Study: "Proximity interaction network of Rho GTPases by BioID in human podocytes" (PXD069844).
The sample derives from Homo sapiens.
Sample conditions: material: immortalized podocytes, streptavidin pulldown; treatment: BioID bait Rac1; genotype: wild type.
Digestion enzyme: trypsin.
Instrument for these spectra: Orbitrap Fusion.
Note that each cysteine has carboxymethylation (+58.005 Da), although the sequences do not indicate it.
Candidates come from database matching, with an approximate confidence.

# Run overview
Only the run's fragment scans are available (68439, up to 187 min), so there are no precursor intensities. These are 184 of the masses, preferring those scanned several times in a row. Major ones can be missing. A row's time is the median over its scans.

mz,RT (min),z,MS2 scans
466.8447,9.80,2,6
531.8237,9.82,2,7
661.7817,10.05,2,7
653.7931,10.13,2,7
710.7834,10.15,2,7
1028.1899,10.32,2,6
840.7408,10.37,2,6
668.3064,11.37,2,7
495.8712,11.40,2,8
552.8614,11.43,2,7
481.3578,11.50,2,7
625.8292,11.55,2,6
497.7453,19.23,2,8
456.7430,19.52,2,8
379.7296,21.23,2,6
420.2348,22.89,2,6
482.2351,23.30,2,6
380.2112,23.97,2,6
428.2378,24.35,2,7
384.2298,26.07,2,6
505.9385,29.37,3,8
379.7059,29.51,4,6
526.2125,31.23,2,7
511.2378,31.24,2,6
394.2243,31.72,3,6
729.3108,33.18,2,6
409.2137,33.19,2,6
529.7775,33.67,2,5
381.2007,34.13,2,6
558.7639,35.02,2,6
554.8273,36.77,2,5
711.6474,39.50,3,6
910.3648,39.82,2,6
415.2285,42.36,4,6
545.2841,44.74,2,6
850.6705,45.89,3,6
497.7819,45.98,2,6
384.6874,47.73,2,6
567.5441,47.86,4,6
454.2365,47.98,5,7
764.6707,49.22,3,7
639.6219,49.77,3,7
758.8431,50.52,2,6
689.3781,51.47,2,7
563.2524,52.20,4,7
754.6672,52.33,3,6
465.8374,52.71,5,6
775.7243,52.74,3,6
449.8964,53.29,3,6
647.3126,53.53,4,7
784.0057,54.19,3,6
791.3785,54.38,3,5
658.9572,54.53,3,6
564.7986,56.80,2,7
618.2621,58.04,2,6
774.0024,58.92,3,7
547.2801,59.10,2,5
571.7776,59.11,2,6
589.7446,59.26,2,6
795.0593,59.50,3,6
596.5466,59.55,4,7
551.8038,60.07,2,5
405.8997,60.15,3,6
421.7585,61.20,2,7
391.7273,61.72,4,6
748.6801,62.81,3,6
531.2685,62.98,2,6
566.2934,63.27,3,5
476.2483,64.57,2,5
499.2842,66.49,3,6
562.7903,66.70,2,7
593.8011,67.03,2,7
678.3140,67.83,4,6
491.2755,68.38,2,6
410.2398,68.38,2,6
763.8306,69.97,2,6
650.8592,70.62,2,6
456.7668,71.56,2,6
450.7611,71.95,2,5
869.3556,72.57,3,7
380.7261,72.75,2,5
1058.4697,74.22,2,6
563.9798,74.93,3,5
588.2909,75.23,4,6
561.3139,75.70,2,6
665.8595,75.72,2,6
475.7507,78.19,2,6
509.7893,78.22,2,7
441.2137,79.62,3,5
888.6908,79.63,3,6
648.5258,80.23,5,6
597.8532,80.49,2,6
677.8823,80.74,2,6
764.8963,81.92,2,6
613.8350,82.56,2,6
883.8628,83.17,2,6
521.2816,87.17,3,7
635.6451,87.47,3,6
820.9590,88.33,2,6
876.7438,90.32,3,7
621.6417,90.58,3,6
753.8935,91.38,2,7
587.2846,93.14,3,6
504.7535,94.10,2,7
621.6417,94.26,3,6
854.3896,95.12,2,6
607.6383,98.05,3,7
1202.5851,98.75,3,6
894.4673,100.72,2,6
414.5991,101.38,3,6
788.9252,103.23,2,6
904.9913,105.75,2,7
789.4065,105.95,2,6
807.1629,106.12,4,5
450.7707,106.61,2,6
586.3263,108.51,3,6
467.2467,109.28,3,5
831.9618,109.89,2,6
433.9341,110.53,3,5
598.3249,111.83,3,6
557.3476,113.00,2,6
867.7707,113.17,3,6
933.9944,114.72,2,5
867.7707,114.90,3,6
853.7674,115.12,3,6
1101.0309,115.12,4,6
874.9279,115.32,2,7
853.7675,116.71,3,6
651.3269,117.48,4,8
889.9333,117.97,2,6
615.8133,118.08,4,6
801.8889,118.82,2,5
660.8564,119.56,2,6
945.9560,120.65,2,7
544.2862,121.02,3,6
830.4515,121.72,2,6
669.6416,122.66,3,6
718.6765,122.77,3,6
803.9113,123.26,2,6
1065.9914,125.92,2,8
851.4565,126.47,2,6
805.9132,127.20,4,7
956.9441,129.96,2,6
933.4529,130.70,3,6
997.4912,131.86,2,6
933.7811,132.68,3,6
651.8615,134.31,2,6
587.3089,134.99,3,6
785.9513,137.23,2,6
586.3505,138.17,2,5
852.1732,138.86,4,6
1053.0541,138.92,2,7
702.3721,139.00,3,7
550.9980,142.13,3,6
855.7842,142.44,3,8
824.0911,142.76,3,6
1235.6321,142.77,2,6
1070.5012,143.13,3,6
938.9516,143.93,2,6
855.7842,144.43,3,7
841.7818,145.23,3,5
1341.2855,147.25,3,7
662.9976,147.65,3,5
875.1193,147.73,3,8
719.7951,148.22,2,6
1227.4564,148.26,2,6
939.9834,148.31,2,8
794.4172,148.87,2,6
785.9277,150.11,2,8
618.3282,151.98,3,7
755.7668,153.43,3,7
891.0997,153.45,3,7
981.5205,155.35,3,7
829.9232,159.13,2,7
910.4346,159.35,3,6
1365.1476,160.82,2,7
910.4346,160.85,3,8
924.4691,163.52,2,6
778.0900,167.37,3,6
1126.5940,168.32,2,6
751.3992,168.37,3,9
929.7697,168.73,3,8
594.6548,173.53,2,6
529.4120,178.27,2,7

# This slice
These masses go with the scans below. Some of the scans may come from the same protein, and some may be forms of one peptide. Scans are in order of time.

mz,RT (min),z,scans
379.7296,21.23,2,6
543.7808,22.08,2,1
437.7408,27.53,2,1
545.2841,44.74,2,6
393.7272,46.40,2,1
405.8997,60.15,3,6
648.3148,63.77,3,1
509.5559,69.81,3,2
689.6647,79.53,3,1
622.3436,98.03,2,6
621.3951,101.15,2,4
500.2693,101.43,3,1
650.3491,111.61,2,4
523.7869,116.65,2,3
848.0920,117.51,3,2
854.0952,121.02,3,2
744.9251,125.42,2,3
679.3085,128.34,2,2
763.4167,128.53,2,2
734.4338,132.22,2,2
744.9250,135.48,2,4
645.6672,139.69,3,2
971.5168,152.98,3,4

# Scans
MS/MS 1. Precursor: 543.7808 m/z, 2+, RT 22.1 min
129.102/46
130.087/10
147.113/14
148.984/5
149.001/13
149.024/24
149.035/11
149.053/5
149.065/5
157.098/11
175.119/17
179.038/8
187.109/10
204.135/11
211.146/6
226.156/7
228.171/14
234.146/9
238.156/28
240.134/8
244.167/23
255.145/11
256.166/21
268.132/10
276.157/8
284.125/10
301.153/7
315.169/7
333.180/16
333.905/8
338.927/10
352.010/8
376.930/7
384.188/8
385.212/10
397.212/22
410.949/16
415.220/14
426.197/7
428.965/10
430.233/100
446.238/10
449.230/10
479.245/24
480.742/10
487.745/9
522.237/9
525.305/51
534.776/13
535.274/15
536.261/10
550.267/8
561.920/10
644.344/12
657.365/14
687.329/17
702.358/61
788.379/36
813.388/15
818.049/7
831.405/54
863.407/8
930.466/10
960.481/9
Best candidate: [+27.9949]-KVEGAQNQGK
How sure: probable, 85%
Lower-ranked matches: K[+27.9949]VEGAQNQGK - outside chance, 5%
Same sequence; the site is what is uncertain.
Interpreted peaks under the best match: 702.358: y7, 831.405: y8, 129.102: a1, 238.156: b2-H2O, 256.166: b2, 535.274: precursor-NH3²⁺, 813.388: y8-H2O, 147.113: y1, 228.171: a2, 534.776: precursor-H2O²⁺, 204.135: y2, 157.098: b1, 930.466: y9, 130.087: y1-NH3, 446.238: y4, 187.109: y2-NH3, 385.212: b3, 315.169: y3-NH3

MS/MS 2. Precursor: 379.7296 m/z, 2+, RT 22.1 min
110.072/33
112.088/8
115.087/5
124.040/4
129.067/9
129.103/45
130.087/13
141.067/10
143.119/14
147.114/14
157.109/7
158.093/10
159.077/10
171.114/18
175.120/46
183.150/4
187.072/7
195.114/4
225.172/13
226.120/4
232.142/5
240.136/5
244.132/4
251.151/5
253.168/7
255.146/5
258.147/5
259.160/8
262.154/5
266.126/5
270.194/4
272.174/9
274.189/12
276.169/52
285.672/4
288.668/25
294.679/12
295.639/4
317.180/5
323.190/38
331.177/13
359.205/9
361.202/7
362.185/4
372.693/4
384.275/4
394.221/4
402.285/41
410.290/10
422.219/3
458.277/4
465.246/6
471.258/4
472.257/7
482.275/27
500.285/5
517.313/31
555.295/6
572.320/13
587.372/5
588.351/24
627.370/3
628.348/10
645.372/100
Best candidate: LGADKVR
How sure: secure, 99%
Interpreted peaks: 645.372: y6, 175.120: y1, 402.285: y3, 323.190: y6²⁺, 517.313: y4, 588.351: y5, 171.114: b2, 143.119: a2, 294.679: y5²⁺, 274.189: y2, 159.077: internal AD-CO, 628.348: y6-NH3, 158.093: y1-NH3, 129.067: internal GA, 112.088: imm(R-NH3), 259.160: y4²⁺, 187.072: internal AD, 157.109: y1-H2O, 500.285: y4-NH3, 244.132: internal DK, 285.672: y5-H2O²⁺, 384.275: y3-H2O

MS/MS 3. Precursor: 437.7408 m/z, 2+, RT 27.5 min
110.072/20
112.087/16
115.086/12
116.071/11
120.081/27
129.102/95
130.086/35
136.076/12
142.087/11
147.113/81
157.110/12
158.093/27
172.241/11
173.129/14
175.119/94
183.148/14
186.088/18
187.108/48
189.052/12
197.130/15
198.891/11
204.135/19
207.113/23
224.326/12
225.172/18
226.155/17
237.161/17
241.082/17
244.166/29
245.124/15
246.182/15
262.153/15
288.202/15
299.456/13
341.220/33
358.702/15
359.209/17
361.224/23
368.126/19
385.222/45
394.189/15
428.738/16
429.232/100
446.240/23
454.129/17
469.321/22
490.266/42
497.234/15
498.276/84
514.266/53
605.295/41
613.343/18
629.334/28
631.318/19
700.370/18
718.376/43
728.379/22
Best candidate: RLDEVSR
How sure: secure, 99%
Interpreted peaks: 429.232: precursor-NH3²⁺, 175.119: y1, 514.266: b4, 385.222: b3, 718.376: y6, 490.266: y4, 605.295: y5, 158.093: y1-NH3, 361.224: y3, 613.343: b5, 700.370: b6, 428.738: precursor-H2O²⁺, 112.087: imm(R-NH3), 497.234: b4-NH3, 245.124: y2-NH3, 262.153: y2, 157.110: y1-H2O

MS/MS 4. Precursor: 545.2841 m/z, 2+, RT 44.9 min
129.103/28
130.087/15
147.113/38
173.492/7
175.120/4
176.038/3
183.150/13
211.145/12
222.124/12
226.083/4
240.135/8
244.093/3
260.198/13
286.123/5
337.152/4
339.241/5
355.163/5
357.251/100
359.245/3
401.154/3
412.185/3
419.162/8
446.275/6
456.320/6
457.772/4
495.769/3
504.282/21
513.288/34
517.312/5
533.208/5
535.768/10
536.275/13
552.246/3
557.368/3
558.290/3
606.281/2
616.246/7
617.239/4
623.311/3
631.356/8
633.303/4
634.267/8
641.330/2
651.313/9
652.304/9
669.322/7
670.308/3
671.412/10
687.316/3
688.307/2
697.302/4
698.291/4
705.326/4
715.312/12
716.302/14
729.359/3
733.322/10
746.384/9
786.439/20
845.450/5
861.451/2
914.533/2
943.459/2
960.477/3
Best candidate: [+27.9949]-M[+15.9949]KDNTVPLK
How sure: probable, 90%
Interpreted peaks: 357.251: y3, 147.113: y1, 513.288: precursor-CH4SO²⁺, 129.103: y1-H2O, 786.439: y7, 130.087: y1-NH3, 260.198: y2, 183.150: internal PL-CO, 715.312: b6-H2O, 211.145: internal PL, 671.412: y6, 733.322: b6, 419.162: b3, 240.135: b2-CH4SO, 616.246: b5-H2O, 669.322: b6-CH4SO, 456.320: y4, 355.163: b3-CH4SO, 533.208: b4, 286.123: b2-H2O, 339.241: y3-H2O, 705.326: a6, 457.772: y8²⁺, 557.368: y5, 176.038: b1, 401.154: b3-H2O, 943.459: b8, 914.533: y8

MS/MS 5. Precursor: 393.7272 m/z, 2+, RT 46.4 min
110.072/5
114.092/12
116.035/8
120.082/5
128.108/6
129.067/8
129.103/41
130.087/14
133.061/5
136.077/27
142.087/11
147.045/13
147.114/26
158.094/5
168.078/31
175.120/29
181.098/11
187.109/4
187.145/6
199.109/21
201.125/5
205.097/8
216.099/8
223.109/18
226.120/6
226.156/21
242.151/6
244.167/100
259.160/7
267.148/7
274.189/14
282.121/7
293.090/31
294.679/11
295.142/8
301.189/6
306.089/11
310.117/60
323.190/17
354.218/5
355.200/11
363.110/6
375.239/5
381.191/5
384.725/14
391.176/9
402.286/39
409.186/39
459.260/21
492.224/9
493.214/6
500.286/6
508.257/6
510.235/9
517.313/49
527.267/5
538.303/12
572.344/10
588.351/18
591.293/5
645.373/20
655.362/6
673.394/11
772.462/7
Against scan 2, the neutral mass is about 28.00 Da heavier. Recurring here: scan 2's y2, y3, y4, y4²⁺, y5, y5²⁺, y6 and y6²⁺. Shifted by that mass: that scan's b2 to 199.109.
Best candidate: [+27.9949]-LGADKVR
How sure: probable, 85%
Lower-ranked matches: other - outside chance, 15%
Interpreted peaks: 517.313: y4, 402.286: y3, 175.120: y1, 199.109: b2, 645.373: y6, 588.351: y5, 323.190: y6²⁺, 274.189: y2, 384.725: precursor-H2O²⁺, 114.092: a1, 142.087: b1, 294.679: y5²⁺, 181.098: b2-H2O, 259.160: y4²⁺, 500.286: y4-NH3, 242.151: a3, 158.094: y1-NH3

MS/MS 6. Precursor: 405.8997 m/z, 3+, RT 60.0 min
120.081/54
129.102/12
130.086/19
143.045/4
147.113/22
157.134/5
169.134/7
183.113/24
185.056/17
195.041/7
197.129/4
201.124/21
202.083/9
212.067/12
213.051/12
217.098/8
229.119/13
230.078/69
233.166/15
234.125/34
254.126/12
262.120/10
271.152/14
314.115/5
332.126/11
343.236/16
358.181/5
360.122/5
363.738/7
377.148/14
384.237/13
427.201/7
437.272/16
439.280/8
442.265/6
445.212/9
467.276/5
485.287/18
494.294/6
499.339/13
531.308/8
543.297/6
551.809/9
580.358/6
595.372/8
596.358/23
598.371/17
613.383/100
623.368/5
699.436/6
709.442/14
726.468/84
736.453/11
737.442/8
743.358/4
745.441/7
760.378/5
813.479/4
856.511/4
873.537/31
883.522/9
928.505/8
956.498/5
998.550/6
Best candidate: LDNFINRPVK
How sure: secure, 99%
Interpreted peaks: 613.383: y5, 726.468: y6, 230.078: internal DN, 120.081: imm(F), 234.125: internal NF-CO, 873.537: y7, 596.358: y5-NH3, 147.113: y1, 201.124: a2, 130.086: y1-NH3, 437.272: y7²⁺, 343.236: y3, 377.148: internal DNF, 271.152: internal NR, 709.442: y6-NH3, 384.237: internal INR, 229.119: b2, 499.339: y4, 129.102: y1-H2O, 262.120: internal NF, 551.809: y9²⁺, 202.083: internal DN-CO, 531.308: internal FINR, 363.738: y6²⁺, 169.134: internal PV-CO, 543.297: y9-NH3²⁺, 494.294: y8²⁺, 467.276: internal NRPV, 856.511: y7-NH3, 197.129: internal PV

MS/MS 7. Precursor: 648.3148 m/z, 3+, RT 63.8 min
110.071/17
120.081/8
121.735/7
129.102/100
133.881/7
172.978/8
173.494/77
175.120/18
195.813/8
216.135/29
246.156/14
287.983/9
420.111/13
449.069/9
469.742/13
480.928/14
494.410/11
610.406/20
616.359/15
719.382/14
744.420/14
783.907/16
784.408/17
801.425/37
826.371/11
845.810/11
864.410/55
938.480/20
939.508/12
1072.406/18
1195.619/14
Best candidate: SKCEELSGLHGQLQEAR
How sure: secure, 99%
Interpreted peaks: 864.410: y15²⁺, 801.425: y7, 216.135: b2, 938.480: y8, 175.120: y1, 784.408: y7-NH3, 110.071: imm(H), 783.907: y14²⁺, 1195.619: y11, 246.156: y2, 719.382: y13²⁺, 420.111: internal CEE, 469.742: y8²⁺

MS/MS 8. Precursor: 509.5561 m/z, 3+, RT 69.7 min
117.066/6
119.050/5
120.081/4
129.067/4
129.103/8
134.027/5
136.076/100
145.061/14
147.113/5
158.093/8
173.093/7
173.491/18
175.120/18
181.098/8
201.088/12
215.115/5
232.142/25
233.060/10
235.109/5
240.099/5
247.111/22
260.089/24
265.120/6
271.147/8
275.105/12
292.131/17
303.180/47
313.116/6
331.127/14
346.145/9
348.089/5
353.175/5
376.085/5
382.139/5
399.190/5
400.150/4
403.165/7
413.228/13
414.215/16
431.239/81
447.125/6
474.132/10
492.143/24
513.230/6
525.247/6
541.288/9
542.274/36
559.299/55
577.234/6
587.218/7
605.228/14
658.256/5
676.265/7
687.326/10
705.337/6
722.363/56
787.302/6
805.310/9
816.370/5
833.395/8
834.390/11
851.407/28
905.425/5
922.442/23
Best candidate: SGDACIAEYQQAGR
How sure: secure, 99%
Interpreted peaks: 136.076: imm(Y), 431.239: y4, 722.363: y6, 559.299: y5, 303.180: y3, 542.274: y5-NH3, 851.407: y7, 232.142: y2, 492.143: b5, 260.089: b3, 922.442: y8, 247.111: internal CI-CO, 175.120: y1, 292.131: internal YQ, 414.215: y4-NH3, 605.228: b6, 331.127: b4, 145.061: b2, 413.228: y4-H2O, 275.105: internal CI, 201.088: internal AE, 474.132: b5-H2O, 233.060: internal AC, 346.145: internal ACI, 805.310: b8, 158.093: y1-NH3, 833.395: y7-H2O, 173.093: internal AE-CO, 676.265: b7, 587.218: b6-H2O, 313.116: b4-H2O, 117.066: a2, 705.337: y6-NH3, 787.302: b8-H2O, 577.234: a6, 215.115: y2-NH3, 905.425: y8-NH3, 348.089: internal DAC, 658.256: b7-H2O, 353.175: y6-NH3²⁺, 129.067: internal AG

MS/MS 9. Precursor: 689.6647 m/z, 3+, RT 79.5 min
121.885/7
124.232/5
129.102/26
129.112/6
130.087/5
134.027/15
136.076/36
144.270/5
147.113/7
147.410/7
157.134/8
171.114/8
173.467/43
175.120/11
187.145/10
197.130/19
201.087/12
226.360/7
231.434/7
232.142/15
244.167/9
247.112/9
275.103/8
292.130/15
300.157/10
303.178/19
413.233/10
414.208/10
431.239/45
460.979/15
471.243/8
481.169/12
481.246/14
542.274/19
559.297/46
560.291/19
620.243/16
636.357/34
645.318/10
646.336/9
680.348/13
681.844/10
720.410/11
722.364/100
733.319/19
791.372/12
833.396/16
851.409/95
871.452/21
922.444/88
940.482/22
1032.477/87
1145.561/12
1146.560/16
Relative to scan 8, this peptide measures about 540.33 Da heavier. Recurring here: that scan's y1, y2, y3, y4, y5, y6, y7 and y8. Moved by the same mass: scan 8's b4 to 871.452 (b9 here), b5 to 1032.477 (b10 here), b6 to 1145.561 (b11 here).
Best candidate: IGELKSGDACIAEYQQAGR
How sure: secure, 99%
Interpreted peaks: 722.364: y6, 851.409: y7, 922.444: y8, 1032.477: b10, 559.297: y5, 431.239: y4, 136.076: imm(Y), 871.452: b9, 303.178: y3, 542.274: y5-NH3, 833.396: y7-H2O, 1146.560: b11 iso1, 292.130: internal YQ, 232.142: y2, 201.087: internal AE, 1145.561: b11, 175.120: y1, 300.157: b3, 414.208: y4-NH3, 171.114: b2

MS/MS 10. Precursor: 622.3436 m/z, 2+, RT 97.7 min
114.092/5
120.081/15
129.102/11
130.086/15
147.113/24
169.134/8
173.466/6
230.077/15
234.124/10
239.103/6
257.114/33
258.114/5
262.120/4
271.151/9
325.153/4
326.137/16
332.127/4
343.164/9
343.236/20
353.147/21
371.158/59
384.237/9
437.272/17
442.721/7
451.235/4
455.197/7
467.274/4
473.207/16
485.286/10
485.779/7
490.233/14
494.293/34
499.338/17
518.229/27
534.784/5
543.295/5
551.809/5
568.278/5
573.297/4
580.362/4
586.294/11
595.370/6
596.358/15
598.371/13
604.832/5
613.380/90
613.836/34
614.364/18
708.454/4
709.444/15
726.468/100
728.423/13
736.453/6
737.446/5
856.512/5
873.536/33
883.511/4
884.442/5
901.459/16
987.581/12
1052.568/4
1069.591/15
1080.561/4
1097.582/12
Relative to scan 6, the neutral mass is about 28.00 Da heavier. Shared peaks include that scan's y3, y4, y5, y6, y7, y7²⁺, y8²⁺ and y9²⁺. Shifted by that mass: scan 6's b2 to 257.114.
Best candidate: [+27.9949]-LDNFINRPVK
How sure: probable, 90%
Interpreted peaks: 726.468: y6, 613.380: y5, 371.158: b3, 494.293: y8²⁺, 613.836: precursor-NH3²⁺, 257.114: b2, 873.536: y7, 518.229: b4, 147.113: y1, 353.147: b3-H2O, 343.236: y3, 437.272: y7²⁺, 499.338: y4, 901.459: b7, 709.444: y6-NH3, 130.086: y1-NH3, 1069.591: a9, 120.081: imm(F), 230.077: internal DN, 596.358: y5-NH3, 490.233: a4, 987.581: y8, 1097.582: b9, 129.102: y1-H2O, 234.124: internal NF-CO, 343.164: a3, 384.237: internal INR, 271.151: internal NR, 442.721: b7-NH3²⁺, 485.779: y8-NH3²⁺, 239.103: b2-H2O, 551.809: y9²⁺, 114.092: a1, 543.295: y9-NH3²⁺, 856.512: y7-NH3, 1080.561: b9-NH3, 262.120: internal NF, 467.274: internal NRPV, 451.235: b7²⁺

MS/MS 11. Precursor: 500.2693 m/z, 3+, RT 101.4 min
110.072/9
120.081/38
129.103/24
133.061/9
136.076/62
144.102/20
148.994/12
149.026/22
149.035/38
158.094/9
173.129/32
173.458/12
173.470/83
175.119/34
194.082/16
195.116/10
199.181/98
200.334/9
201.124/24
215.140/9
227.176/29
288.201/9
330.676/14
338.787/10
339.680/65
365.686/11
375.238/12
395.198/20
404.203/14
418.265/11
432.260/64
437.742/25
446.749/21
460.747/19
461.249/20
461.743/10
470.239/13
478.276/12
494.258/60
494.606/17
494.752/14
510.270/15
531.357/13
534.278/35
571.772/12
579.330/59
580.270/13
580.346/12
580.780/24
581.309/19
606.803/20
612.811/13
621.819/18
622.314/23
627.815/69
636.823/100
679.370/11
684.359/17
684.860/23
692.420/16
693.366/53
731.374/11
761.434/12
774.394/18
Best candidate: LIIGDKEIFGISR, carrying a calcium ion in place of two protons (+37.947 Da) at an undetermined site
How sure: probable, 90%
Interpreted peaks: 636.823: y11²⁺, 199.181: a2, 627.815: y11-H2O²⁺, 432.260: y4, 494.258: y8²⁺, 579.330: y5, 693.366: y12²⁺, 120.081: imm(F), 534.278: b9²⁺, 175.119: y1, 173.129: internal IS-CO, 227.176: b2, 201.124: internal IS, 684.860: y12-NH3²⁺, 461.249: b8²⁺ iso1, 395.198: b7-H2O²⁺, 460.747: b8²⁺, 494.606: precursor-NH3³⁺, 684.359: y12-H2O²⁺, 692.420: y6, 404.203: b7²⁺, 580.270: y10²⁺, 571.772: y10-NH3²⁺, 375.238: y3, 158.094: y1-NH3

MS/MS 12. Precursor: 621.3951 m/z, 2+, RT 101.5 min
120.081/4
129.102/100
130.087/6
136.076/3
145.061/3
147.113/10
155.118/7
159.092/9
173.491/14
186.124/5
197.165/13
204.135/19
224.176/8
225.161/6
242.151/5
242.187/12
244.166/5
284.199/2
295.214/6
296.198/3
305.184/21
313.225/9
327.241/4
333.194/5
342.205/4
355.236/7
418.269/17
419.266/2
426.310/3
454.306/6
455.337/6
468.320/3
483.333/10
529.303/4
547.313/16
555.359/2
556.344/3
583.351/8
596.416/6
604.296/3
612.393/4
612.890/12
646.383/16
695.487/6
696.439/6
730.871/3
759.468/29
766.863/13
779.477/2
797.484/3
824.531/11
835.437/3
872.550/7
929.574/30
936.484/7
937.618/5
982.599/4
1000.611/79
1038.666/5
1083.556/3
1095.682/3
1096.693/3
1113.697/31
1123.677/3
Best candidate: KLAGILVELTGK
How sure: secure, 99%
Interpreted peaks: 129.102: y1-H2O, 1000.611: y10, 1113.697: y11, 929.574: y9, 759.468: y7, 305.184: y3, 204.135: y2, 418.269: y4, 547.313: y5, 646.383: y6, 242.187: b2, 612.890: precursor-NH3²⁺, 824.531: b8, 147.113: y1, 483.333: b5, 313.225: b3, 224.176: b2-H2O, 355.236: internal LAGI, 872.550: y8, 225.161: b2-NH3, 596.416: b6, 695.487: b7, 455.337: a5, 295.214: b3-H2O, 130.087: y1-NH3, 242.151: internal LAG, 186.124: y2-H2O, 1038.666: b10, 937.618: b9, 612.393: precursor-H2O²⁺, 342.205: internal LVE, 982.599: y10-H2O, 529.303: y5-H2O, 296.198: b3-NH3, 1096.693: b11 iso1, 1095.682: b11, 284.199: internal GIL

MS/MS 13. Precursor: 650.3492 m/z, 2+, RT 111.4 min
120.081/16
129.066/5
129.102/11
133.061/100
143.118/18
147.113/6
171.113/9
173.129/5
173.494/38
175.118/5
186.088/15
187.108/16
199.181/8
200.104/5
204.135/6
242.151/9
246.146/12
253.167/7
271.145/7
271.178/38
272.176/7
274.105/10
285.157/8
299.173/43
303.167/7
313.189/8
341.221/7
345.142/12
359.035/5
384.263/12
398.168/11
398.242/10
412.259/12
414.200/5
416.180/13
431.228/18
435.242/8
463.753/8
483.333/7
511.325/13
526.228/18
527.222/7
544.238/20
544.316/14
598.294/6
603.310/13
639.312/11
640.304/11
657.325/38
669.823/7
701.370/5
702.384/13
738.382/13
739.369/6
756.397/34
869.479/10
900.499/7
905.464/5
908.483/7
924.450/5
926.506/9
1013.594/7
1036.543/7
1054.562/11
Best candidate: TGDAAQIVIGAGIN
How sure: secure, 99%
Interpreted peaks: 133.061: y1, 299.173: internal IGAG, 657.325: b7, 756.397: b8, 544.238: b6, 431.228: y5, 526.228: b6-H2O, 143.118: internal IG-CO, 186.088: internal GAG, 544.316: y6, 738.382: b8-H2O, 416.180: b5, 345.142: b4, 246.146: y2, 412.259: internal AQIV, 398.168: b5-H2O, 640.304: b7-NH3, 639.312: b7-H2O, 1054.562: b12, 869.479: b9, 274.105: b3, 926.506: b10, 171.113: internal IG, 242.151: internal QI, 313.189: internal AQI, 285.157: y3-H2O, 303.167: y3, 908.483: b10-H2O, 1036.543: b12-H2O, 341.221: internal QIV, 739.369: b8-NH3, 200.104: internal AQ, 129.066: internal GA, 414.200: y5-NH3

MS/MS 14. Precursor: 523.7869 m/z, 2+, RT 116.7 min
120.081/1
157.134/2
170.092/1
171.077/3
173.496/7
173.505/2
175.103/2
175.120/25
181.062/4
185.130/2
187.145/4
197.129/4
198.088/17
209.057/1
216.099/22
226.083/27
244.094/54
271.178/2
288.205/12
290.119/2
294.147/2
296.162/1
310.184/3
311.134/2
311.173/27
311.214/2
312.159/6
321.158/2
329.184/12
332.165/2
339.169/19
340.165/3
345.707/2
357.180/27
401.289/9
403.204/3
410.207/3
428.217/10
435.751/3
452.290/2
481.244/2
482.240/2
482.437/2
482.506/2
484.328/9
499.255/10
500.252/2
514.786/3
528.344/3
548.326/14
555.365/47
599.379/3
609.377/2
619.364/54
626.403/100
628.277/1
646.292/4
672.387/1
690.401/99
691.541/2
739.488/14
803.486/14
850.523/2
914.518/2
Best candidate: [+27.9949]-NTLAAM[+15.9949]LIR
How sure: favoured, 80%
Lower-ranked matches: NT[+27.9949]LAAM[+15.9949]LIR - outside chance, 10%
Same sequence; the site is what is uncertain.
Interpreted peaks under the best match: 626.403: y6-CH4SO, 690.401: y6, 244.094: b2, 619.364: y5, 555.365: y5-CH4SO, 357.180: b3, 226.083: b2-H2O, 175.120: y1, 216.099: a2, 339.169: b3-H2O, 739.488: y7-CH4SO, 548.326: y4, 803.486: y7, 288.205: y2, 329.184: a3, 428.217: b4, 499.255: b5, 484.328: y4-CH4SO, 401.289: y3, 646.292: b6, 410.207: b4-H2O, 310.184: y5²⁺, 514.786: precursor-H2O²⁺, 403.204: internal LAAM[+15.9949], 481.244: b5-H2O, 290.119: internal AAM[+15.9949], 271.178: y2-NH3, 185.130: internal LA, 157.134: internal LA-CO, 345.707: y6²⁺, 332.165: internal AM[+15.9949]L, 628.277: b6-H2O

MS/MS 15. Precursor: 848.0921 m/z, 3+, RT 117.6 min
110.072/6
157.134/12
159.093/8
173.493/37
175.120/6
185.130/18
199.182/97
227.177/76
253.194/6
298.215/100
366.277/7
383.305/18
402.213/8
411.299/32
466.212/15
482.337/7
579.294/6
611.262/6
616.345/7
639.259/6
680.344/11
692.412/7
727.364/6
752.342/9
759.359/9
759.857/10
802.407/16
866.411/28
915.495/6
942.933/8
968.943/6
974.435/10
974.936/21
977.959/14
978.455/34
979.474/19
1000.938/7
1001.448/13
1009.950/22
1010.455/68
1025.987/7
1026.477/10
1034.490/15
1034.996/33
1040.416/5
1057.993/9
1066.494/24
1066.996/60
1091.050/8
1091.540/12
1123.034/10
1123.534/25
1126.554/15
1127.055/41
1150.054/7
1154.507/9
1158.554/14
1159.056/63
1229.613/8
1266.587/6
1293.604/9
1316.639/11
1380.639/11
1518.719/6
Best candidate: LIALLAN[-17.0265]GEFHSGEQLGETLGM[+15.9949]SR
How sure: favoured, 70%
Lower-ranked matches: other - outside chance, 30%
Interpreted peaks: 298.215: b3, 199.182: a2, 227.177: b2, 1034.996: y20-CH4SO²⁺ iso1, 411.299: b4, 866.411: y8, 1123.534: y21²⁺ iso1, 1066.494: y20²⁺, 1009.950: y19²⁺, 974.936: y18²⁺ iso1, 383.305: a4, 185.130: internal IA, 802.407: y8-CH4SO, 466.212: y4, 1034.490: y20-CH4SO²⁺, 1126.554: y22-CH4SO²⁺, 977.959: y19-CH4SO²⁺, 1158.554: y22²⁺, 1001.448: y19-NH3²⁺, 157.134: internal IA-CO, 680.344: y6, 1380.639: y13, 759.857: y14²⁺ iso1, 1123.034: y21²⁺, 974.435: y18²⁺, 759.359: y14²⁺, 1057.993: y20-NH3²⁺, 1293.604: y12, 1229.613: y12-CH4SO, 402.213: y4-CH4SO, 616.345: y6-CH4SO, 1150.054: y22-NH3²⁺, 1000.938: y19-H2O²⁺, 579.294: y5, 110.072: imm(H), 175.120: y1, 727.364: y14-CH4SO²⁺, 915.495: y9-CH4SO

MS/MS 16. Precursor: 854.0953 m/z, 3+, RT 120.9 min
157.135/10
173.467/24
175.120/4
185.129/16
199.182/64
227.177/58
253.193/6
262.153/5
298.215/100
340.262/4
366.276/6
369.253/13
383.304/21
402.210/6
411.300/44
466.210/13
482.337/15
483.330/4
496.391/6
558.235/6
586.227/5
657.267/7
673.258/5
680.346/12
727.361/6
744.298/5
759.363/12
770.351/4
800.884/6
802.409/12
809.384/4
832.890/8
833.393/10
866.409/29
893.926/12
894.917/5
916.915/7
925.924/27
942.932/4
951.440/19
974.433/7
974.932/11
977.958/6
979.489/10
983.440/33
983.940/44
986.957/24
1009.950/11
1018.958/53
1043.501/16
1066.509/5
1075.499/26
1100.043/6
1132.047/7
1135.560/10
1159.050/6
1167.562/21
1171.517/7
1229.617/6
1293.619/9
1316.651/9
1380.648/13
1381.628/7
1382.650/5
Best candidate: LIALLAN[+0.9840]GEFHSGEQLGETLGM[+15.9949]SR
How sure: secure, 99%
Interpreted peaks: 298.215: b3, 199.182: a2, 227.177: b2, 1018.958: y19²⁺, 411.300: b4, 983.940: y18²⁺ iso1, 983.440: y18²⁺, 866.409: y8, 925.924: y17²⁺, 1075.499: y20²⁺, 986.957: y19-CH4SO²⁺, 383.304: a4, 1167.562: y22²⁺, 951.440: y18-CH4SO²⁺, 185.129: internal IA, 1043.501: y20-CH4SO²⁺, 1380.648: y13, 369.253: internal ALLA, 466.210: y4, 759.363: y14²⁺, 802.409: y8-CH4SO, 893.926: y17-CH4SO²⁺, 680.346: y6, 1009.950: y19-H2O²⁺, 974.932: y18-NH3²⁺, 979.489: y9, 833.393: y15²⁺ iso1, 1135.560: y22-CH4SO²⁺, 157.135: internal IA-CO, 1293.619: y12, 1316.651: y13-CH4SO, 832.890: y15²⁺, 1132.047: y21²⁺, 916.915: y17-H2O²⁺, 974.433: y18-H2O²⁺, 1100.043: y21-CH4SO²⁺, 1229.617: y12-CH4SO, 402.210: y4-CH4SO, 727.361: y14-CH4SO²⁺, 1159.050: y22-NH3²⁺, 262.153: y2, 175.120: y1, 809.384: y7

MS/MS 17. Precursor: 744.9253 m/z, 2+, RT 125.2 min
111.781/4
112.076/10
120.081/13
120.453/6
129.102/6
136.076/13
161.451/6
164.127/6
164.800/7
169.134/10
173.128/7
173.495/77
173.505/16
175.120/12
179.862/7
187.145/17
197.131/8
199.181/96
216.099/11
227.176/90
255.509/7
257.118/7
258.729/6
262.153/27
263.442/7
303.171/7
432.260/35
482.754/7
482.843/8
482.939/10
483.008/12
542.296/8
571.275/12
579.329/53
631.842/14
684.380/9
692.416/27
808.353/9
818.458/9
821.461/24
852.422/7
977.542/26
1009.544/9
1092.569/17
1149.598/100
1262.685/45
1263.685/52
Against scan 11, the neutral mass is about 9.95 Da lighter. The peaks in common include scan 11's b2, y1, y4, y5 and y6. Moved by the same mass, divided by the ion's charge: scan 11's y11²⁺ to 631.842.
Best candidate: LIIGDK[+27.9949]EIFGISR
How sure: probable, 90%
Interpreted peaks: 1149.598: y10, 199.181: a2, 227.176: b2, 579.329: y5, 1263.685: y11 iso1, 1262.685: y11, 432.260: y4, 262.153: y2, 692.416: y6, 977.542: y8, 821.461: y7, 1092.569: y9, 631.842: y11²⁺, 120.081: imm(F), 175.120: y1

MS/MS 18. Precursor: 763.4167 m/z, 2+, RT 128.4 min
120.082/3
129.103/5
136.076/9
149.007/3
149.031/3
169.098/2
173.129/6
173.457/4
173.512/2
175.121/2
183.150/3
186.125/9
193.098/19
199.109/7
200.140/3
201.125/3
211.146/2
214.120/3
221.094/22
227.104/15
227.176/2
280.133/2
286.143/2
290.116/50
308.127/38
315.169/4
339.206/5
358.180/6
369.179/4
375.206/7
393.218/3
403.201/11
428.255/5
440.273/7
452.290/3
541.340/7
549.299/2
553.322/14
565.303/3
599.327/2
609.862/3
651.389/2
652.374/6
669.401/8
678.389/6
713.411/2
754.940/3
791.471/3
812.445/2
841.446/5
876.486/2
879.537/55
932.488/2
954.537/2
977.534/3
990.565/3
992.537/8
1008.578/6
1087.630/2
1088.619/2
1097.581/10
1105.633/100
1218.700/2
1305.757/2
Best candidate: GYSLPEPIQLLN[-17.0265]AK
How sure: favoured, 70%
Lower-ranked matches: other - outside chance, 30%
Interpreted peaks: 1105.633: y10, 879.537: y8, 290.116: b3-H2O, 308.127: b3, 221.094: b2, 193.098: a2, 227.104: internal PE, 553.322: y10²⁺, 403.201: b4-H2O, 136.076: imm(Y), 669.401: y6, 440.273: y8²⁺, 541.340: y5, 199.109: internal PE-CO, 678.389: internal PEPIQL, 1008.578: y9, 652.374: y6-NH3, 428.255: y4, 339.206: internal PIQ, 129.103: y1-H2O, 315.169: y3, 183.150: internal LP-CO, 201.125: y2-NH3, 200.140: y2-H2O, 609.862: y11²⁺, 452.290: internal PIQL, 565.303: internal PEPIQ, 990.565: y9-H2O, 1088.619: y10-NH3, 1305.757: y12, 211.146: internal LP, 280.133: a3, 227.176: internal LL, 1087.630: y10-H2O

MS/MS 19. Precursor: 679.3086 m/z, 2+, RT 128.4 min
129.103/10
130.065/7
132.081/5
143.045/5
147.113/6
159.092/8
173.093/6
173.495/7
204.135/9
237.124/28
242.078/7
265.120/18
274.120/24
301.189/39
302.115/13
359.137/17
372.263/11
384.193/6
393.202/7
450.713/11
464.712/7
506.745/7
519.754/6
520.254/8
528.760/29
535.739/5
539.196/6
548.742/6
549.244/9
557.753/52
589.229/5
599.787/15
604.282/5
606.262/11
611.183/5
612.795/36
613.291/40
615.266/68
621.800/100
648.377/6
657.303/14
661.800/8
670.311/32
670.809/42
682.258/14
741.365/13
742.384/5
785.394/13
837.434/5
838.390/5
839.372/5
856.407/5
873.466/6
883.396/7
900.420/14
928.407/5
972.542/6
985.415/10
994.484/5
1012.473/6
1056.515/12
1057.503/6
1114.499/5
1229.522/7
Best candidate: DWGVDVFTVPGK + a calcium ion in place of two protons (+37.947 Da) (site open)
How sure: probable, 90%
Interpreted peaks: 621.800: y11²⁺, 670.809: precursor-H2O²⁺ iso1, 613.291: y11-NH3²⁺, 301.189: y3, 612.795: y11-H2O²⁺, 670.311: precursor-H2O²⁺, 528.760: y10²⁺, 274.120: a2, 359.137: b3, 900.420: y8, 302.115: b2, 1056.515: y10, 450.713: y8²⁺, 129.103: y1-H2O, 204.135: y2, 159.092: imm(W), 883.396: y8-NH3, 147.113: y1, 519.754: y10-H2O²⁺, 648.377: y6, 611.183: b5

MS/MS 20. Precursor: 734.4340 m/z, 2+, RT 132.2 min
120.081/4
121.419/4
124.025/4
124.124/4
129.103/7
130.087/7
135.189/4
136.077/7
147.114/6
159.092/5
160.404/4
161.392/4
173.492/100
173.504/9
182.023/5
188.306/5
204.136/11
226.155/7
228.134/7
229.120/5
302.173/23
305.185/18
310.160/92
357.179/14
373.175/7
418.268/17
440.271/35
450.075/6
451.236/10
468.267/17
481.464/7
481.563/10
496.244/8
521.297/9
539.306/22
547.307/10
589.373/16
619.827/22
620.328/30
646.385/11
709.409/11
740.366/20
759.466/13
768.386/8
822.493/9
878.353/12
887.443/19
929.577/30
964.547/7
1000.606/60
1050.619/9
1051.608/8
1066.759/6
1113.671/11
Relative to scan 12, the neutral mass is about 226.08 Da heavier. Shared peaks include scan 12's y2, y3, y4, y5, y6, y7, y9 and y10. Moved by the same mass: scan 12's b2 to 468.267, b3 to 539.306, b5 to 709.409, b6 to 822.493, b8 to 1050.619.
Best candidate: K[+226.0776]LAGILVELTGK
How sure: probable, 90%
Interpreted peaks: 1000.606: y10, 440.271: a2, 929.577: y9, 539.306: b3, 305.185: y3, 418.268: y4, 468.267: b2, 759.466: y7, 1113.671: y11, 204.136: y2, 709.409: b5, 646.385: y6, 451.236: b2-NH3, 547.307: y5, 822.493: b6, 1050.619: b8, 521.297: b3-H2O, 130.087: y1-NH3, 129.103: y1-H2O, 147.114: y1

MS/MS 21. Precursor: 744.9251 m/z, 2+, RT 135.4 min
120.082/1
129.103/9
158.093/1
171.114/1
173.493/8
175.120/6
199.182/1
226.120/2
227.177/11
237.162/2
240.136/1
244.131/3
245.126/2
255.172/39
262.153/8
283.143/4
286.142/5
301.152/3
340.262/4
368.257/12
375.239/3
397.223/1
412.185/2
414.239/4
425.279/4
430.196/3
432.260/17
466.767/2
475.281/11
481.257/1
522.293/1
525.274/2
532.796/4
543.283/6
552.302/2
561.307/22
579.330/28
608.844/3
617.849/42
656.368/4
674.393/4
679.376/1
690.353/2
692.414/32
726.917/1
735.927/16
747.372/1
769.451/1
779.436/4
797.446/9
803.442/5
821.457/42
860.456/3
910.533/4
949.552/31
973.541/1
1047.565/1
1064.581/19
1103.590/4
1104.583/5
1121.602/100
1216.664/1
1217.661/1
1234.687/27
Same precursor as scan 17, but 10 min later. A modification may sit on another residue here, which would move the fragments between the two sites. Shared peaks include scan 17's y1, y2, y4, y5, y6 and y7.
Best candidate: [+27.9949]-LIIGDKEIFGISR
How sure: probable, 85%
Lower-ranked matches: other - outside chance, 15%
Interpreted peaks: 1121.602: y10, 821.457: y7, 617.849: y11²⁺, 255.172: b2, 692.414: y6, 949.552: y8, 579.330: y5, 1234.687: y11, 561.307: y10²⁺, 1064.581: y9, 432.260: y4, 735.927: precursor-H2O²⁺, 368.257: b3, 475.281: y8²⁺, 227.177: a2, 797.446: b7, 262.153: y2, 175.120: y1, 286.142: internal IGD, 1104.583: y10-NH3, 803.442: y7-H2O, 340.262: a3, 674.393: y12²⁺, 414.239: internal IGDK, 1103.590: y10-H2O, 532.796: y9²⁺, 910.533: b8, 779.436: b7-H2O, 425.279: b4, 244.131: internal DK, 608.844: y11-H2O²⁺, 301.152: internal GDK, 430.196: internal GDKE, 375.239: y3, 245.126: y2-NH3, 237.162: b2-H2O, 552.302: y10-H2O²⁺, 466.767: y8-NH3²⁺, 769.451: a7, 1217.661: y11-NH3, 120.082: imm(F), 522.293: b5-H2O, 1047.565: y9-NH3, 158.093: y1-NH3, 171.114: internal IG

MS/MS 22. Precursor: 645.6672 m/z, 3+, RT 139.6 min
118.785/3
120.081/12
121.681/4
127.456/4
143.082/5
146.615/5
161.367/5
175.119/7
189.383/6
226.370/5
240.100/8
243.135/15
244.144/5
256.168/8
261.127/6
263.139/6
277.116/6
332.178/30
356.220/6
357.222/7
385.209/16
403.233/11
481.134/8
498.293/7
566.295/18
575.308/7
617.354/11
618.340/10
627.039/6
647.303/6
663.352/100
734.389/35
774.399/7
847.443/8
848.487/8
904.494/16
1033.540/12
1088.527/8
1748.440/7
Best candidate: AALELFEQEGLAPYLS[+27.9949]R
How sure: probable, 85%
Lower-ranked matches: other - outside chance, 15%
Interpreted peaks: 663.352: y5, 734.389: y6, 332.178: y5²⁺, 566.295: y4, 385.209: b4, 904.494: y8, 243.135: internal LE, 1033.540: y9, 120.081: imm(F), 403.233: y3, 256.168: b3, 1088.527: b10, 774.399: b7, 175.119: y1, 498.293: b5, 261.127: internal PY, 356.220: internal LEL, 143.082: b2

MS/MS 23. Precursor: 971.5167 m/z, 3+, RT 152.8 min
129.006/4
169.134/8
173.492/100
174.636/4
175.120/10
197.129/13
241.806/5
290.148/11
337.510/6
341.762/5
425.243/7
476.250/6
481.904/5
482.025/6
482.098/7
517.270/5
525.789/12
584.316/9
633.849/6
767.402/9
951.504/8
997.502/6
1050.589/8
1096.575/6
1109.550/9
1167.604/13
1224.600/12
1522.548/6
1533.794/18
Best candidate: [+27.9949]-QILGQLDGGSVAVLPVIDSTNQYLLDR
How sure: outside chance, 30%
Lower-ranked matches: other - favoured, 70%
Interpreted peaks: 1533.794: y13, 1167.604: b12, 1224.600: y10, 290.148: y2, 175.120: y1, 767.402: y13²⁺, 1109.550: y9, 425.243: internal PVID, 997.502: b10, 1096.575: b11

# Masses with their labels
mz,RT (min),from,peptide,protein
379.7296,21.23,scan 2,LGADKVR,"birA of Escherichia coli, a contaminant"
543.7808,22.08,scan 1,[+27.9949]-KVEGAQNQGK (site uncertain),RRBP1
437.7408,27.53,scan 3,RLDEVSR,RRBP1
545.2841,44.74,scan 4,[+27.9949]-M[+15.9949]KDNTVPLK,"birA of Escherichia coli, a contaminant"
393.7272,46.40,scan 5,[+27.9949]-LGADKVR,"birA of Escherichia coli, a contaminant"
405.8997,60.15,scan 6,LDNFINRPVK,"birA of Escherichia coli, a contaminant"
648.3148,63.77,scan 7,SKCEELSGLHGQLQEAR,RRBP1
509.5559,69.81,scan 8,SGDACIAEYQQAGR,"birA of Escherichia coli, a contaminant"
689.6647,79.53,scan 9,IGELKSGDACIAEYQQAGR,"birA of Escherichia coli, a contaminant"
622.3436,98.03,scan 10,[+27.9949]-LDNFINRPVK,"birA of Escherichia coli, a contaminant"
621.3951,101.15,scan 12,KLAGILVELTGK,"birA of Escherichia coli, a contaminant"
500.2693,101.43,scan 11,"LIIGDKEIFGISR, carrying a calcium ion in place of two protons (+37.947 Da) at an undetermined site","birA of Escherichia coli, a contaminant"
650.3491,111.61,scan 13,TGDAAQIVIGAGIN,"birA of Escherichia coli, a contaminant"
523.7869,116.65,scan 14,[+27.9949]-NTLAAM[+15.9949]LIR (site uncertain),"birA of Escherichia coli, a contaminant"
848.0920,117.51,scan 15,LIALLAN[-17.0265]GEFHSGEQLGETLGM[+15.9949]SR (uncertain),"birA of Escherichia coli, a contaminant, if the peptide is right"
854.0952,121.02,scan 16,LIALLAN[+0.9840]GEFHSGEQLGETLGM[+15.9949]SR,"birA of Escherichia coli, a contaminant"
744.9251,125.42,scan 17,LIIGDK[+27.9949]EIFGISR,"birA of Escherichia coli, a contaminant"
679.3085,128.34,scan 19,"DWGVDVFTVPGK, carrying a calcium ion in place of two protons (+37.947 Da) at an undetermined site","birA of Escherichia coli, a contaminant"
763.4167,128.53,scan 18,GYSLPEPIQLLN[-17.0265]AK (uncertain),"birA of Escherichia coli, a contaminant, if the peptide is right"
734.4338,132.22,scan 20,K[+226.0776]LAGILVELTGK,"birA of Escherichia coli, a contaminant"
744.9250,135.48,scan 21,[+27.9949]-LIIGDKEIFGISR,"birA of Escherichia coli, a contaminant"
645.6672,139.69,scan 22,AALELFEQEGLAPYLS[+27.9949]R,"birA of Escherichia coli, a contaminant"
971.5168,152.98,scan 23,[+27.9949]-QILGQLDGGSVAVLPVIDSTNQYLLDR (only a guess),"birA of Escherichia coli, a contaminant, if the peptide is right"

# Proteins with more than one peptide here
- Scans 1, 3 and 7: 3 peptides of Ribosome-binding protein 1 (RRBP1, Q9P2E9). These scans cover residues 301-310, 883-889 and 931-947 of its 1410 residues.
- Scans 2, 4, 5, 6, 8, 9, 10, 11, 12, 13, 14, 16, 17, 19, 20, 21 and 22: 12 peptides of Bifunctional ligase/repressor BirA (birA, P06709, Escherichia coli), a common contaminant. These scans cover residues 1-33, 45-56, 98-116, 164-170, 183-208, 236-244, 248-264 and 268-290 of its 321 residues. Scans 15, 18 and 23 may belong here too.